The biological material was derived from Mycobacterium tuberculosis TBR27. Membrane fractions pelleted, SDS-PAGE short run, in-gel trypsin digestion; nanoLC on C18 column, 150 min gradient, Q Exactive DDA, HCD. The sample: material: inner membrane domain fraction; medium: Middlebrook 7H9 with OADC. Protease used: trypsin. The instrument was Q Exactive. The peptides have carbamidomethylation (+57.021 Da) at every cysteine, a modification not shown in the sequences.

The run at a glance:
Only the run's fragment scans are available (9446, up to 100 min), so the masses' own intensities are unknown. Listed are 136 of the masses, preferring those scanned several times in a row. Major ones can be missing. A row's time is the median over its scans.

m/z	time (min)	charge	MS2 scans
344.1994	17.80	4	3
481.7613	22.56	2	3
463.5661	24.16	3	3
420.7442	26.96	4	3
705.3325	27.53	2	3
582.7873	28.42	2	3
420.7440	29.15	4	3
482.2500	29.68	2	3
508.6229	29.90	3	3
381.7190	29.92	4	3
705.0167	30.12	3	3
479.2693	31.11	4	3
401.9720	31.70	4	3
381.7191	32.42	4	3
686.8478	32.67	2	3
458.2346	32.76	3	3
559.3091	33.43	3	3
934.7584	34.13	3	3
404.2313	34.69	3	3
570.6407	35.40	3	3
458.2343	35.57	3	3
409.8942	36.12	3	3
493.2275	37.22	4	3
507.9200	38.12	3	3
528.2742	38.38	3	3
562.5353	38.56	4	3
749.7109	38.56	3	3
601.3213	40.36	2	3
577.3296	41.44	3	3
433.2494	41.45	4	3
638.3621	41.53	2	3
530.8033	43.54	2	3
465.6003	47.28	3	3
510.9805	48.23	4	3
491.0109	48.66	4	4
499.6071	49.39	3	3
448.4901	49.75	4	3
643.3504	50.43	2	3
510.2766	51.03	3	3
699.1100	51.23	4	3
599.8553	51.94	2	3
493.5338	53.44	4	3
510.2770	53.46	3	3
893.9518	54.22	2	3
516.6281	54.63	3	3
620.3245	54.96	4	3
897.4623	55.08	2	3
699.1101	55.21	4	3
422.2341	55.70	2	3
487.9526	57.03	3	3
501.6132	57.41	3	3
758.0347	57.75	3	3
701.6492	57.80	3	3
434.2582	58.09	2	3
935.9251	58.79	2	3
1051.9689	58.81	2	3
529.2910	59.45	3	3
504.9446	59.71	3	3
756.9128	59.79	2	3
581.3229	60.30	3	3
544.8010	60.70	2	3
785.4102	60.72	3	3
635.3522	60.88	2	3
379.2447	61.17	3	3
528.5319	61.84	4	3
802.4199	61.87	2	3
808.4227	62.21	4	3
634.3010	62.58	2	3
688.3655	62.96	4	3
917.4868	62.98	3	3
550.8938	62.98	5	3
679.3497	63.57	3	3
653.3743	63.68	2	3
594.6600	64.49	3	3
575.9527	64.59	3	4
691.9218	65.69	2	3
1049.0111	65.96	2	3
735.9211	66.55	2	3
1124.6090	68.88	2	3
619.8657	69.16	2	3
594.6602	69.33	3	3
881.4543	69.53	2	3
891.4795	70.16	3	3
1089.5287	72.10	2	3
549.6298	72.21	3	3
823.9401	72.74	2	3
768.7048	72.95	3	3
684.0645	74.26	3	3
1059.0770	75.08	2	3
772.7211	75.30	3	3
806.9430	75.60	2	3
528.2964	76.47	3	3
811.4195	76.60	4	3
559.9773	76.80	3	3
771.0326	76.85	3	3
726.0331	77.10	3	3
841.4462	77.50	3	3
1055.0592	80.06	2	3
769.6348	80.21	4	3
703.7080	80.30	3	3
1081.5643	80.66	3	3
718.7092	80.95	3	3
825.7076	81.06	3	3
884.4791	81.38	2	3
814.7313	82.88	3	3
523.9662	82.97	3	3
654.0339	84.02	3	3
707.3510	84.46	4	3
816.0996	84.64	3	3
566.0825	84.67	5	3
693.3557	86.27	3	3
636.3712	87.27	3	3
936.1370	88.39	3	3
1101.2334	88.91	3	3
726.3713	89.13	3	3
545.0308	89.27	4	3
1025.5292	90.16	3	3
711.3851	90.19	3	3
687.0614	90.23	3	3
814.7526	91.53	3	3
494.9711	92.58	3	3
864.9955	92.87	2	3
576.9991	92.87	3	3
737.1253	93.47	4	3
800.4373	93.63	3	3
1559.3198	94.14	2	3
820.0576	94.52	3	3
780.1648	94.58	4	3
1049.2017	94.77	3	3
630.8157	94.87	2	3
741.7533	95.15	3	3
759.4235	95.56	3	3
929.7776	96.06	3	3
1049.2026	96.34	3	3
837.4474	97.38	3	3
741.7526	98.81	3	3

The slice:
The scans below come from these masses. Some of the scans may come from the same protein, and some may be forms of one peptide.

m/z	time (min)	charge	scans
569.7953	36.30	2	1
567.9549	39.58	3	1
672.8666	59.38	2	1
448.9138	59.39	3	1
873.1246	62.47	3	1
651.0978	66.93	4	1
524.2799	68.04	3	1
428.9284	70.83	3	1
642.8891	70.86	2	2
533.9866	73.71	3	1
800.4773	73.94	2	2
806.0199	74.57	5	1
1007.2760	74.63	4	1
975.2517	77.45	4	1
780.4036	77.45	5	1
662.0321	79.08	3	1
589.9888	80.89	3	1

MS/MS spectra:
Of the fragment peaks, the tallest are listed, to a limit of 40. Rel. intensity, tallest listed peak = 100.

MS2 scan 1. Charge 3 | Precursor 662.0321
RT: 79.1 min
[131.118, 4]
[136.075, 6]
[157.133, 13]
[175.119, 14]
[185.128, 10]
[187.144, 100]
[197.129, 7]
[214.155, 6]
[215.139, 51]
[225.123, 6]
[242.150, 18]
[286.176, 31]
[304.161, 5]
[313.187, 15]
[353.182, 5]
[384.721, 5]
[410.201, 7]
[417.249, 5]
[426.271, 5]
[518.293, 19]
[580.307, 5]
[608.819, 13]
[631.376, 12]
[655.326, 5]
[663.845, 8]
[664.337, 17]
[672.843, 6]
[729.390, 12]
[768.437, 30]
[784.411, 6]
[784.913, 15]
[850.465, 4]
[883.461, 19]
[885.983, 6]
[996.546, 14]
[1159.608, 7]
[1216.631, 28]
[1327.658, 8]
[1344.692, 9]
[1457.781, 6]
Leading candidate: TLALQLQGYLDHLTIER, very strong, 99%
Fragment annotation: {"136.075": "imm(Y)", "157.133": "int LA-CO", "175.119": "y1+", "185.128": "int LA", "187.144": "a2+", "197.129": "b2-H2O+", "214.155": "int LQ-CO", "215.139": "b2+", "242.150": "int LQ", "286.176": "b3+", "304.161": "y2+", "313.187": "int ALQ", "384.721": "y6++", "417.249": "y3+", "426.271": "int LALQ", "518.293": "y4+", "580.307": "y9++", "608.819": "y10++", "631.376": "y5+", "663.845": "y11-H2O++", "664.337": "y11-NH3++", "672.843": "y11++", "729.390": "y12++", "784.913": "y13-NH3++", "883.461": "y7+", "996.546": "y8+", "1159.608": "y9+", "1327.658": "y11-NH3+", "1344.692": "y11+", "1457.781": "y12+"}

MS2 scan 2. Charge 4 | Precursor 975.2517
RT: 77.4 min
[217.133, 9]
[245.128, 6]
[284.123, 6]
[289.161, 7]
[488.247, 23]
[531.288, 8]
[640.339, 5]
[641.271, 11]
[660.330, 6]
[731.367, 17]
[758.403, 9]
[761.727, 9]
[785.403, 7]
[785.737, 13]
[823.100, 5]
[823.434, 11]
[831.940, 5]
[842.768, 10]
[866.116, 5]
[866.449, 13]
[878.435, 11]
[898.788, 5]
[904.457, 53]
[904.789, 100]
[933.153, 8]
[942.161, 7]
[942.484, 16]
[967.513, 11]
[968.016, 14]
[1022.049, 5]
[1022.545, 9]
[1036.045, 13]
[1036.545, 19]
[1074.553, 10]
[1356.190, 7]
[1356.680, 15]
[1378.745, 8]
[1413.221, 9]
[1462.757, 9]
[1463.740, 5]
Leading candidate: ADAALGRPVVSNQVHFSLAHPDALEDLVPFAELENR, very strong, 99%
Fragment annotation: {"217.133": "int PF-CO", "245.128": "int PF", "284.123": "int PDA", "289.161": "y2+", "488.247": "y8++", "531.288": "y4+", "640.339": "b13++", "641.271": "int PDALED", "660.330": "y5+", "731.367": "y6+", "758.403": "b15++", "761.727": "b22+++", "785.403": "b23+++", "785.737": "b23+++ isotope", "823.100": "b24+++", "823.434": "b16-NH3++", "831.940": "b16++", "866.116": "b25+++", "866.449": "b17-H2O++", "878.435": "y7+", "904.457": "b26+++", "904.789": "b26+++ isotope", "967.513": "b19++", "968.016": "b19++ isotope", "1036.045": "b20++", "1036.545": "b20++ isotope", "1074.553": "y9+", "1356.190": "b26++", "1356.680": "b26++ isotope", "1378.745": "b14+"}

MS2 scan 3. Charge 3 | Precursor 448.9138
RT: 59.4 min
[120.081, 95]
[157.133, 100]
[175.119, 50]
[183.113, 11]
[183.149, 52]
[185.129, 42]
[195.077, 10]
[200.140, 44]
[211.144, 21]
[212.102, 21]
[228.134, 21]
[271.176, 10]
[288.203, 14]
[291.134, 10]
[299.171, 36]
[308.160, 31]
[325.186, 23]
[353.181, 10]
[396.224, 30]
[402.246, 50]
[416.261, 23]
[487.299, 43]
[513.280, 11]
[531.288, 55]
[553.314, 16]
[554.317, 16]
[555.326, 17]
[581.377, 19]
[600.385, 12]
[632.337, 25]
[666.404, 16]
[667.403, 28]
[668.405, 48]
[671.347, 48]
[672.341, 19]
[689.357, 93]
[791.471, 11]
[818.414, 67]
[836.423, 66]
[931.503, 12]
Leading candidate: ALNPLFGTENLR, very strong, 99%
Fragment annotation: {"120.081": "imm(F)", "157.133": "a2+", "175.119": "y1+", "183.149": "int PL-CO", "185.129": "b2+", "200.140": "int LN-CO", "211.144": "int PL", "212.102": "int NP", "228.134": "int LN", "271.176": "a3+", "288.203": "y2+", "299.171": "b3+", "308.160": "y5-NH3++", "325.186": "int LNP", "396.224": "b4+", "402.246": "y3+", "513.280": "y4-H2O+", "531.288": "y4+", "632.337": "y5+", "671.347": "y6-H2O+", "672.341": "y6-H2O+ isotope", "689.357": "y6+", "818.414": "y7-H2O+", "836.423": "y7+", "931.503": "y8-H2O+"}

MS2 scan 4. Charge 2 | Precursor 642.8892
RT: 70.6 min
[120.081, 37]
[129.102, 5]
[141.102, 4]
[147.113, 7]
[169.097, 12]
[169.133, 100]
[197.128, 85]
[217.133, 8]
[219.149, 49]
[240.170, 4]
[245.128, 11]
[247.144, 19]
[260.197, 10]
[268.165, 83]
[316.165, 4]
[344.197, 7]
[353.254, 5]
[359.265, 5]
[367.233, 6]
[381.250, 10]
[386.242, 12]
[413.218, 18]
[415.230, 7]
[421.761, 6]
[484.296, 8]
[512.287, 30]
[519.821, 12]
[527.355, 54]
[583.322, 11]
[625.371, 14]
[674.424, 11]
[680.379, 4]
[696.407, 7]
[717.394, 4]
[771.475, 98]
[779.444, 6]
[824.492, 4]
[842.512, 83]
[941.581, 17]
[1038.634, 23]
Leading candidate: VFPVAPFPAVIK, very strong, 99%
Fragment annotation: {"120.081": "imm(F)", "129.102": "y1-H2O+", "141.102": "int AP-CO", "147.113": "y1+", "169.097": "int AP", "169.133": "int PV-CO", "197.128": "int PV", "217.133": "int FP-CO", "219.149": "a2+", "245.128": "int FP", "247.144": "b2+", "260.197": "y2+", "268.165": "int PVA", "316.165": "int APF", "344.197": "b3+", "359.265": "y3+", "381.250": "int PAVI", "386.242": "y7++", "413.218": "int APFP", "415.230": "int FPVA", "421.761": "y8++", "512.287": "int PVAPF", "519.821": "y10++", "527.355": "y5+", "625.371": "int PFPAVI", "674.424": "y6+", "771.475": "y7+", "842.512": "y8+", "941.581": "y9+", "1038.634": "y10+"}

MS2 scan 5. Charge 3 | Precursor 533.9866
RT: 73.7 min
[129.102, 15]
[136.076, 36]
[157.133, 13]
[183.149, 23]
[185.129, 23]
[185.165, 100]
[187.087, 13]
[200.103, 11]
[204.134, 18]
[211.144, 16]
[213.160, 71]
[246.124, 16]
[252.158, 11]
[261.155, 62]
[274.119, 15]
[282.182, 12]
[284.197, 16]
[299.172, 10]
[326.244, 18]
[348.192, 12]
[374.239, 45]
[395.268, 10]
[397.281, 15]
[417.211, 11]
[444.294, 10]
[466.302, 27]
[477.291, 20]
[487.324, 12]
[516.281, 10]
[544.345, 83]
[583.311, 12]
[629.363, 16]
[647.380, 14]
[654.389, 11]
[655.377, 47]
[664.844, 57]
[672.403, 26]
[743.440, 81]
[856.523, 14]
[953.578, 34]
Leading candidate: IVIAYSPLAQGLLGGK, very strong, 99%
Fragment annotation: {"129.102": "y1-H2O+", "136.076": "imm(Y)", "157.133": "int IA-CO", "183.149": "int PL-CO", "185.129": "int IA", "185.165": "a2+", "200.103": "int AQ", "204.134": "y2+", "211.144": "int PL", "213.160": "b2+", "261.155": "y3+", "282.182": "int PLA", "284.197": "int VIA", "299.172": "int QGL", "326.244": "b3+", "348.192": "int IAY", "374.239": "y4+", "397.281": "b4+", "477.291": "y10++", "487.324": "y5+", "544.345": "y6+", "629.363": "b6-H2O+", "647.380": "b6+", "655.377": "y7-NH3+", "672.403": "y7+", "743.440": "y8+", "856.523": "y9+", "953.578": "y10+"}

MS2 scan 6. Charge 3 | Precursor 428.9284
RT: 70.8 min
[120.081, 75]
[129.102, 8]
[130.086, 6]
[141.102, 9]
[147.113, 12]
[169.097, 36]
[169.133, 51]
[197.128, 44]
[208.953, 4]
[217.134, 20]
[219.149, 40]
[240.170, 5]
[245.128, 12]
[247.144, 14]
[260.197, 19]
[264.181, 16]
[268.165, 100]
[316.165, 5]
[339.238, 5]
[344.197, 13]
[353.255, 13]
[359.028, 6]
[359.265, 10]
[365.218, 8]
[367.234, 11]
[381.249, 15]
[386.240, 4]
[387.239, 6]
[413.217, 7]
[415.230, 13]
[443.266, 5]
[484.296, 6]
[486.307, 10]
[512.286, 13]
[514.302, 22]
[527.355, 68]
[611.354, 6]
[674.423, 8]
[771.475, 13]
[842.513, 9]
Same neutral mass as scan 4, at another charge and at about the same time. Recurring here: that scan's y1+, y2+, y3+, y5+, y6+, y7+, y7++ and y8+.
Leading candidate: VFPVAPFPAVIK, very strong, 99%
Fragment annotation: {"120.081": "imm(F)", "129.102": "y1-H2O+", "130.086": "y1-NH3+", "141.102": "int AP-CO", "147.113": "y1+", "169.097": "int AP", "169.133": "int PV-CO", "197.128": "int PV", "217.134": "int FP-CO", "219.149": "a2+", "245.128": "int FP", "247.144": "b2+", "260.197": "y2+", "264.181": "y5++", "268.165": "int PVA", "316.165": "int APF", "344.197": "b3+", "359.265": "y3+", "365.218": "int PVAP", "381.249": "int PAVI", "386.240": "y7++", "413.217": "int APFP", "415.230": "int FPVA", "443.266": "b4+", "486.307": "a5+", "512.286": "int PVAPF", "514.302": "b5+", "527.355": "y5+", "611.354": "b6+", "674.423": "y6+", "771.475": "y7+", "842.513": "y8+"}

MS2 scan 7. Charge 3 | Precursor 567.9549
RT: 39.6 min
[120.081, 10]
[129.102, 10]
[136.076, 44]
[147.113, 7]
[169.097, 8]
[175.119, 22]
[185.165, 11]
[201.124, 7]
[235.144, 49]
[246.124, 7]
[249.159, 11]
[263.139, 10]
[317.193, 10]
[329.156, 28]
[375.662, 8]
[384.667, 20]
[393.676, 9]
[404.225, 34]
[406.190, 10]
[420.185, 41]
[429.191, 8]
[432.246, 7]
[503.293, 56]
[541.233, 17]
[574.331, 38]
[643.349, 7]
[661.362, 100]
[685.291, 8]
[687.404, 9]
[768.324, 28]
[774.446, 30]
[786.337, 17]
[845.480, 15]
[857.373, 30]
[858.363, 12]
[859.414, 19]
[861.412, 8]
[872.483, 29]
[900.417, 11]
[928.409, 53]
Leading candidate: RGDPDSGTAALSAVSAAR, very strong, 99%
Fragment annotation: {"175.119": "y1+", "201.124": "int LS", "317.193": "y3+", "329.156": "b3+", "384.667": "b8-H2O++", "393.676": "b8++", "404.225": "y4+", "420.185": "b9-H2O++", "429.191": "b9++", "503.293": "y5+", "541.233": "b5+", "574.331": "y6+", "643.349": "y7-H2O+", "661.362": "y7+", "685.291": "b7+", "768.324": "b8-H2O+", "774.446": "y8+", "786.337": "b8+", "845.480": "y9+", "857.373": "b9+", "858.363": "b9+ isotope", "900.417": "a10+", "928.409": "b10+"}

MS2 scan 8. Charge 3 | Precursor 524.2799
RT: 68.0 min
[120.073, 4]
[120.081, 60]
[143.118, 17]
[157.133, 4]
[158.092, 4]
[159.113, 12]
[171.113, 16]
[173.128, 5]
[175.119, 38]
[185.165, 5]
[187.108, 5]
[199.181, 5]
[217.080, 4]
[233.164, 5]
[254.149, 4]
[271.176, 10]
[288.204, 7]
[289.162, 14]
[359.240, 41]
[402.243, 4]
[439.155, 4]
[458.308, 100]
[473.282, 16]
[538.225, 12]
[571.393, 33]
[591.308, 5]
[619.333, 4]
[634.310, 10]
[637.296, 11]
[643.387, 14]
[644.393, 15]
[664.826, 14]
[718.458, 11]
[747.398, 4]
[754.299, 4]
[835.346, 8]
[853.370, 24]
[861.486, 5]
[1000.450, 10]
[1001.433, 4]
Leading candidate: VGEHDVSEFLVALR, very strong, 99%
Fragment annotation: {"120.081": "imm(F)", "143.118": "int VA-CO", "158.092": "y1-NH3+", "159.113": "int VS-CO", "171.113": "int VA", "175.119": "y1+", "187.108": "int VS", "217.080": "int SE", "271.176": "y2-NH3+", "288.204": "y2+", "359.240": "y3+", "439.155": "int GEHD", "458.308": "y4+", "538.225": "b5+", "571.393": "y5+", "637.296": "b6+", "718.458": "y6+", "853.370": "b8+", "1000.450": "b9+"}

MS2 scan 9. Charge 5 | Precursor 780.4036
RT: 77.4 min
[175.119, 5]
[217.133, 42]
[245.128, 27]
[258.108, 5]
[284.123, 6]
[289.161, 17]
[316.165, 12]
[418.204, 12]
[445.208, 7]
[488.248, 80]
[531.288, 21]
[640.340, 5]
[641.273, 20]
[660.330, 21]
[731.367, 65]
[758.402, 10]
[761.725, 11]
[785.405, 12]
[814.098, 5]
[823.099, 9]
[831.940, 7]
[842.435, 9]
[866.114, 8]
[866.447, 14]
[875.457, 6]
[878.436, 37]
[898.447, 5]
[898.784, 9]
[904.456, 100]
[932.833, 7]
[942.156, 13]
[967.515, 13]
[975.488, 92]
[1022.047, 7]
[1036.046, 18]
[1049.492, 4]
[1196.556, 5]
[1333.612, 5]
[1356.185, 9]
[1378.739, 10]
Same neutral mass as scan 2, in a different charge state and at about the same time. The peaks in common include that scan's b26++, b26+++, y2+, y4+, y5+, y6+, y7+ and y8++.
Leading candidate: ADAALGRPVVSNQVHFSLAHPDALEDLVPFAELENR, very strong, 99%
Fragment annotation: {"175.119": "y1+", "217.133": "int PF-CO", "245.128": "int PF", "258.108": "b3+", "284.123": "int PDA", "289.161": "y2+", "316.165": "int PFA", "418.204": "y3+", "445.208": "int PFAE", "488.248": "y8++", "531.288": "y4+", "640.340": "b13++", "641.273": "int PDALED", "660.330": "y5+", "731.367": "y6+", "758.402": "b15++", "761.725": "b22+++", "785.405": "b23+++", "823.099": "b24+++", "831.940": "b16++", "866.114": "b25+++", "866.447": "b17-H2O++", "875.457": "b17++", "878.436": "y7+", "904.456": "b26+++", "942.156": "b27+++", "967.515": "b19++", "975.488": "y8+", "1036.046": "b20++", "1356.185": "b26++", "1378.739": "b14+"}

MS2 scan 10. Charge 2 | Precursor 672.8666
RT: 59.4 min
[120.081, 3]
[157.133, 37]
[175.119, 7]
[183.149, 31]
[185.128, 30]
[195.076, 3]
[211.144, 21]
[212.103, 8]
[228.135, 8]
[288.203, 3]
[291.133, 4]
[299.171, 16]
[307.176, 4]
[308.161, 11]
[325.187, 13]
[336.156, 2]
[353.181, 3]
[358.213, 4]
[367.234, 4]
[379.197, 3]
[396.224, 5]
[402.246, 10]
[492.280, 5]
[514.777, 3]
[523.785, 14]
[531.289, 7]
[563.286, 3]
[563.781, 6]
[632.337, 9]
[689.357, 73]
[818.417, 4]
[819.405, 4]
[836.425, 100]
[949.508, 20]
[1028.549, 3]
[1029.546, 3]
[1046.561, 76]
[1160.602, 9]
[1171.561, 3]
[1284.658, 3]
Same neutral mass as scan 3, in a different charge state and at about the same time. Shared peaks include that scan's b4+, y1+, y2+, y3+, y4+, y5+, y6+ and y7+.
Leading candidate: ALNPLFGTENLR, very strong, 99%
Fragment annotation: {"120.081": "imm(F)", "157.133": "a2+", "175.119": "y1+", "183.149": "int PL-CO", "185.128": "b2+", "211.144": "int PL", "212.103": "int NP", "228.135": "int LN", "288.203": "y2+", "299.171": "b3+", "325.187": "int LNP", "358.213": "int PLF", "379.197": "b4-NH3+", "396.224": "b4+", "402.246": "y3+", "492.280": "b5-NH3+", "514.777": "y9-H2O++", "523.785": "y9++", "531.289": "y4+", "632.337": "y5+", "689.357": "y6+", "818.417": "y7-H2O+", "819.405": "y7-NH3+", "836.425": "y7+", "949.508": "y8+", "1028.549": "y9-H2O+", "1046.561": "y9+", "1160.602": "y10+"}

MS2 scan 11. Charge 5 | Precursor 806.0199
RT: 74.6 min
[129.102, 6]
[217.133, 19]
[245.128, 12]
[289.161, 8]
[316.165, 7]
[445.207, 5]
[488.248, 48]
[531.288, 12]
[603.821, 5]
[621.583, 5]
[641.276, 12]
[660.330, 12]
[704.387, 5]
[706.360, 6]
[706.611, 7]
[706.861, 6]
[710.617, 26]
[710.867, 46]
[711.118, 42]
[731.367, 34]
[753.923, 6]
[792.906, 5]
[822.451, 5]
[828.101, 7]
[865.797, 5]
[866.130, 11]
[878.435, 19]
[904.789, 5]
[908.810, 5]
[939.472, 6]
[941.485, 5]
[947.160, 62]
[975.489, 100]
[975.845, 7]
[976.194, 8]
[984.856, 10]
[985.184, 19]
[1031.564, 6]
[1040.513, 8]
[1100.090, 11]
Compared with scan 9, the neutral mass is about 128.08 Da heavier. Recurring here: that scan's y2+, y4+, y5+, y6+, y7+, y8+ and y8++. Moved by the same mass, divided by the ion's charge: scan 9's b13++ to 704.387 (b14++ here), b15++ to 822.451 (b16++ here), b19++ to 1031.564 (b20++ here), b20++ to 1100.090 (b21++ here), b23+++ to 828.101 (b24+++ here).
Leading candidate: KADAALGRPVVSNQVHFSLAHPDALEDLVPFAELENR, strong, 90%
Fragment annotation: {"217.133": "int PF-CO", "245.128": "int PF", "289.161": "y2+", "316.165": "int PFA", "445.207": "int PFAE", "488.248": "y8++", "531.288": "y4+", "641.276": "int PDALED", "660.330": "y5+", "704.387": "b14++", "731.367": "y6+", "753.923": "b15++", "822.451": "b16++", "828.101": "b24+++", "865.797": "b25+++", "866.130": "b25+++ isotope", "878.435": "y7+", "908.810": "b26+++", "947.160": "b27+++", "975.489": "y8+", "984.856": "b28+++", "985.184": "b28+++ isotope", "1031.564": "b20++", "1100.090": "b21++"}

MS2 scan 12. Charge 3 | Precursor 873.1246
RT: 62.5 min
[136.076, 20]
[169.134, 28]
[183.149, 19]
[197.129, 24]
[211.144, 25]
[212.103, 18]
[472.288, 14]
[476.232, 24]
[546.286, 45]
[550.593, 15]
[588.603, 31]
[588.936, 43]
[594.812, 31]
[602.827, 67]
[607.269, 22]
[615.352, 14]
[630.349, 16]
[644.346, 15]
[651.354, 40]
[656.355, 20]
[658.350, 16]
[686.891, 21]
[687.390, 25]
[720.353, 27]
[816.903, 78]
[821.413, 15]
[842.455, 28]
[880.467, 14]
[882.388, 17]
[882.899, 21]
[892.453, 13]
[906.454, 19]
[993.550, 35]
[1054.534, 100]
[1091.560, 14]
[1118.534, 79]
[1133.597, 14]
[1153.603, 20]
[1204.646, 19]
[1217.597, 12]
Leading candidate: IPLYQIHQPNPVVPDSVIMPGM[+15.9949]R, strong, 95%
Fragment annotation: {"136.076": "imm(Y)", "183.149": "a2+", "211.144": "b2+", "476.232": "y4+", "602.827": "b10++", "607.269": "y5+", "615.352": "b5+", "651.354": "b11++", "656.355": "y6-CH4SO+", "720.353": "y6+", "842.455": "y8-CH4SO+", "906.454": "y8+", "993.550": "b8+", "1054.534": "y10-CH4SO+", "1118.534": "y10+", "1153.603": "y11-CH4SO+", "1204.646": "b10+", "1217.597": "y11+"}

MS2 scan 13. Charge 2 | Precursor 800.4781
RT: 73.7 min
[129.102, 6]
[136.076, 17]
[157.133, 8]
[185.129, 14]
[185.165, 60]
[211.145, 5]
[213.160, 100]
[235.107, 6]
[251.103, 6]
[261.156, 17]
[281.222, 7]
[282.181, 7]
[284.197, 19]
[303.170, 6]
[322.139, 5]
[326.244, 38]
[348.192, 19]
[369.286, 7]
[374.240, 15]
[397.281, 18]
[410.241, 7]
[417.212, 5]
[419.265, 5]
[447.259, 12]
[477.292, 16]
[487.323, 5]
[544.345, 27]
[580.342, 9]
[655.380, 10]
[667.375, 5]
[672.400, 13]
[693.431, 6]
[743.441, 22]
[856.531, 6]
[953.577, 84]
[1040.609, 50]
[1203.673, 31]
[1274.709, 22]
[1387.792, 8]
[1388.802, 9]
Same neutral mass as scan 5, in a different charge state and at about the same time. The peaks in common include scan 5's y4+, y5+, y6+, y7+, y8+, y9+, y10+ and y10++.
Leading candidate: IVIAYSPLAQGLLGGK, very strong, 99%
Fragment annotation: {"129.102": "y1-H2O+", "136.076": "imm(Y)", "157.133": "int IA-CO", "185.129": "int IA", "185.165": "a2+", "211.145": "int PL", "213.160": "b2+", "235.107": "int AY", "251.103": "int YS", "261.156": "y3+", "282.181": "int PLA", "284.197": "int VIA", "322.139": "int AYS", "326.244": "b3+", "348.192": "int IAY", "369.286": "a4+", "374.240": "y4+", "397.281": "b4+", "410.241": "int PLAQ", "447.259": "int VIAY", "477.292": "y10++", "487.323": "y5+", "544.345": "y6+", "580.342": "int PLAQGL", "655.380": "y7-NH3+", "672.400": "y7+", "743.441": "y8+", "856.531": "y9+", "953.577": "y10+", "1040.609": "y11+", "1203.673": "y12+", "1274.709": "y13+", "1387.792": "y14+", "1388.802": "y14+ isotope"}

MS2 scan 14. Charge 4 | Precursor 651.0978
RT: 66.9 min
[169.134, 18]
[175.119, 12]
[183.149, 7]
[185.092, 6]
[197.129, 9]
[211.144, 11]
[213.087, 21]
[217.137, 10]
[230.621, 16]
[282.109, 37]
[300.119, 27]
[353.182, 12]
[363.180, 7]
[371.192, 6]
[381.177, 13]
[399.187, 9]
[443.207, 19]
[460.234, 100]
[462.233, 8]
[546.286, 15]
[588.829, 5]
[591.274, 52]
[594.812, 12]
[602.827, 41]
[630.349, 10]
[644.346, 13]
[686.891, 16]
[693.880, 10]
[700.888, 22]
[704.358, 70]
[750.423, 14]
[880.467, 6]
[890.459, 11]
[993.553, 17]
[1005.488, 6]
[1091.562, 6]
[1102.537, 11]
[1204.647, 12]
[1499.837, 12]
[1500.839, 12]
Compared with scan 12, this peptide measures about 15.99 Da lighter. Recurring here: scan 12's b2+, b8+, b10+ and b10++. Shifted by that mass: scan 12's y4+ to 460.234, y5+ to 591.274, y6+ to 704.358, y8+ to 890.459, y10+ to 1102.537.
Leading candidate: IPLYQIHQPNPVVPDSVIMPGMR, very strong, 99%
Fragment annotation: {"169.134": "int PV-CO", "175.119": "y1+", "183.149": "a2+", "185.092": "int PD-CO", "197.129": "int PV", "211.144": "b2+", "213.087": "int PD", "230.621": "y4++", "282.109": "int PDS-H2O", "300.119": "int PDS", "363.180": "y3+", "399.187": "int VPDS", "443.207": "y4-NH3+", "460.234": "y4+", "591.274": "y5+", "602.827": "b10++", "700.888": "b12++", "704.358": "y6+", "750.423": "b13++", "890.459": "y8+", "993.553": "b8+", "1005.488": "y9+", "1102.537": "y10+", "1204.647": "b10+", "1499.837": "b13+", "1500.839": "b13+ isotope"}

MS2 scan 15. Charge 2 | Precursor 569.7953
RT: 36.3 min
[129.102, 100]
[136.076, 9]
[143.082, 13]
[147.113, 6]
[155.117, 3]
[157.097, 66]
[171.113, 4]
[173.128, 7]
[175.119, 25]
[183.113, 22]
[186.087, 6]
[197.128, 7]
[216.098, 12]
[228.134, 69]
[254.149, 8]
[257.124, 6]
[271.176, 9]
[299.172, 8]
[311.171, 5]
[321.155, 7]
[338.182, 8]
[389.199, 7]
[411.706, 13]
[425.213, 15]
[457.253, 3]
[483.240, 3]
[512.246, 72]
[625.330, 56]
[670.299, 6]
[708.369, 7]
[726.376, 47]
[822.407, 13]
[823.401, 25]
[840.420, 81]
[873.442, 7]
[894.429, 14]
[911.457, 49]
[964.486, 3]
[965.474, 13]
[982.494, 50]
Leading candidate: GVAANTLSSYR, very strong, 99%
Fragment annotation: {"129.102": "a2+", "136.076": "imm(Y)", "143.082": "int AA", "157.097": "b2+", "171.113": "int VA", "175.119": "y1+", "186.087": "int AN", "216.098": "int NT", "228.134": "b3+", "257.124": "int AAN", "271.176": "a4+", "299.172": "b4+", "321.155": "y2-NH3+", "338.182": "y2+", "389.199": "int TLSS", "411.706": "y7-H2O++", "425.213": "y3+", "483.240": "y9-NH3++", "512.246": "y4+", "625.330": "y5+", "708.369": "y6-H2O+", "726.376": "y6+", "822.407": "y7-H2O+", "823.401": "y7-NH3+", "840.420": "y7+", "894.429": "y8-NH3+", "911.457": "y8+", "965.474": "y9-NH3+", "982.494": "y9+"}

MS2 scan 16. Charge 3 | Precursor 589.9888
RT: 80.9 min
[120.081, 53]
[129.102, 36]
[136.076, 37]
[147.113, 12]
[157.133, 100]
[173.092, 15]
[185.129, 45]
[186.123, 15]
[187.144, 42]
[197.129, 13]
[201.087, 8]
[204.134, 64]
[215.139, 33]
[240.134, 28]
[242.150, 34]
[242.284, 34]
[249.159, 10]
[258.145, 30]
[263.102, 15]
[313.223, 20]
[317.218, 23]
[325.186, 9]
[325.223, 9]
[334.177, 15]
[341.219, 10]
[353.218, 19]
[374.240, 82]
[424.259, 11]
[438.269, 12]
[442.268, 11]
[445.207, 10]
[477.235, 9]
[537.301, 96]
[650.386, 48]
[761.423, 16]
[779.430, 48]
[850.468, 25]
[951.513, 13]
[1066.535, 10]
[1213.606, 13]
Leading candidate: ALGVTLFDTAEIYGLGK, very strong, 99%
Fragment annotation: {"120.081": "imm(F)", "129.102": "y1-H2O+", "136.076": "imm(Y)", "147.113": "y1+", "157.133": "a2+", "173.092": "int TA", "185.129": "b2+", "186.123": "y2-H2O+", "187.144": "int TL-CO", "197.129": "int TL-H2O", "201.087": "int AE", "204.134": "y2+", "215.139": "int TL", "240.134": "int GVT-H2O", "242.150": "b3+", "258.145": "int GVT", "263.102": "int FD", "313.223": "a4+", "317.218": "y3+", "334.177": "int IYG", "341.219": "b4+", "374.240": "y4+", "424.259": "b5-H2O+", "442.268": "b5+", "477.235": "int TLFD", "537.301": "y5+", "650.386": "y6+", "761.423": "y7-H2O+", "779.430": "y7+", "850.468": "y8+", "951.513": "y9+", "1066.535": "y10+", "1213.606": "y11+"}

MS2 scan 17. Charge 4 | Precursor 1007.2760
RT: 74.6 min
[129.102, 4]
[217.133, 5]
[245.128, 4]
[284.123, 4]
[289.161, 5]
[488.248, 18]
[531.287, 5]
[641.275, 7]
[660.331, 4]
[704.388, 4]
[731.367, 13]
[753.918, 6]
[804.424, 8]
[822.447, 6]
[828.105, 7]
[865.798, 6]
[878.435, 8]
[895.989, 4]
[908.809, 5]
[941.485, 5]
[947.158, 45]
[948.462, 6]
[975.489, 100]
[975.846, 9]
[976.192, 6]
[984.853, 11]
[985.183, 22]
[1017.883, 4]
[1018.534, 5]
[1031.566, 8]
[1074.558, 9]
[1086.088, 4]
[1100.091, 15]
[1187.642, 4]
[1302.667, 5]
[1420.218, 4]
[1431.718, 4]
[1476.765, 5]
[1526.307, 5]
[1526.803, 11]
The same neutral mass as scan 11, in a different charge state and at about the same time. Shared peaks include scan 11's b28+++, y2+, y4+, y5+, y6+, y7+, y8+ and y8++.
Leading candidate: KADAALGRPVVSNQVHFSLAHPDALEDLVPFAELENR, very strong, 99%
Fragment annotation: {"217.133": "int PF-CO", "245.128": "int PF", "284.123": "int PDA", "289.161": "y2+", "488.248": "y8++", "531.287": "y4+", "641.275": "int PDALED", "660.331": "y5+", "704.388": "b14++", "731.367": "y6+", "753.918": "b15++", "804.424": "b23+++", "822.447": "b16++", "828.105": "b24+++", "865.798": "b25+++", "878.435": "y7+", "895.989": "b17++", "908.809": "b26+++", "947.158": "b27+++", "975.489": "y8+", "984.853": "b28+++", "985.183": "b28+++ isotope", "1017.883": "b29+++", "1031.566": "b20++", "1074.558": "y9+", "1100.091": "b21++", "1187.642": "y10+", "1302.667": "y11+", "1420.218": "b27++", "1431.718": "y12+", "1476.765": "b28++", "1526.307": "b29++", "1526.803": "y13-H2O+"}

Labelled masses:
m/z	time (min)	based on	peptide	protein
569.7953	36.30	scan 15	GVAANTLSSYR	xerD
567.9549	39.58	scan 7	RGDPDSGTAALSAVSAAR	xerD
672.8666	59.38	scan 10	ALNPLFGTENLR	Rv2298
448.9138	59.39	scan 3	ALNPLFGTENLR	Rv2298
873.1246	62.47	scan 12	IPLYQIHQPNPVVPDSVIMPGM[+15.9949]R	Rv2298
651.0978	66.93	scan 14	IPLYQIHQPNPVVPDSVIMPGMR	Rv2298
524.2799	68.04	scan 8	VGEHDVSEFLVALR	xerD
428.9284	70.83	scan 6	VFPVAPFPAVIK	Rv2298
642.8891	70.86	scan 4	VFPVAPFPAVIK	Rv2298
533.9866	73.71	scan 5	IVIAYSPLAQGLLGGK	Rv2298
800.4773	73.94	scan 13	IVIAYSPLAQGLLGGK	Rv2298
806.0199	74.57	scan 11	KADAALGRPVVSNQVHFSLAHPDALEDLVPFAELENR	Rv2298
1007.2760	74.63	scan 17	KADAALGRPVVSNQVHFSLAHPDALEDLVPFAELENR	Rv2298
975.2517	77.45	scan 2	ADAALGRPVVSNQVHFSLAHPDALEDLVPFAELENR	Rv2298
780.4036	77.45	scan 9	ADAALGRPVVSNQVHFSLAHPDALEDLVPFAELENR	Rv2298
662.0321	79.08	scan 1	TLALQLQGYLDHLTIER	xerD
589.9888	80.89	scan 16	ALGVTLFDTAEIYGLGK	Rv2298

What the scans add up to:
- Scans 1, 7, 8 and 15: 4 peptides of Tyrosine recombinase XerD (xerD, P9WF33). These scans cover residues 3-30 and 51-82 of its 311 residues.
- Scans 2, 3, 4, 5, 6, 9, 10, 11, 12, 13, 14, 16 and 17: 7 peptides of Uncharacterized oxidoreductase Rv2298 (Rv2298, P9WQA7). These scans cover residues 47-63, 85-96, 111-133, 156-208 and 220-231 of its 323 residues.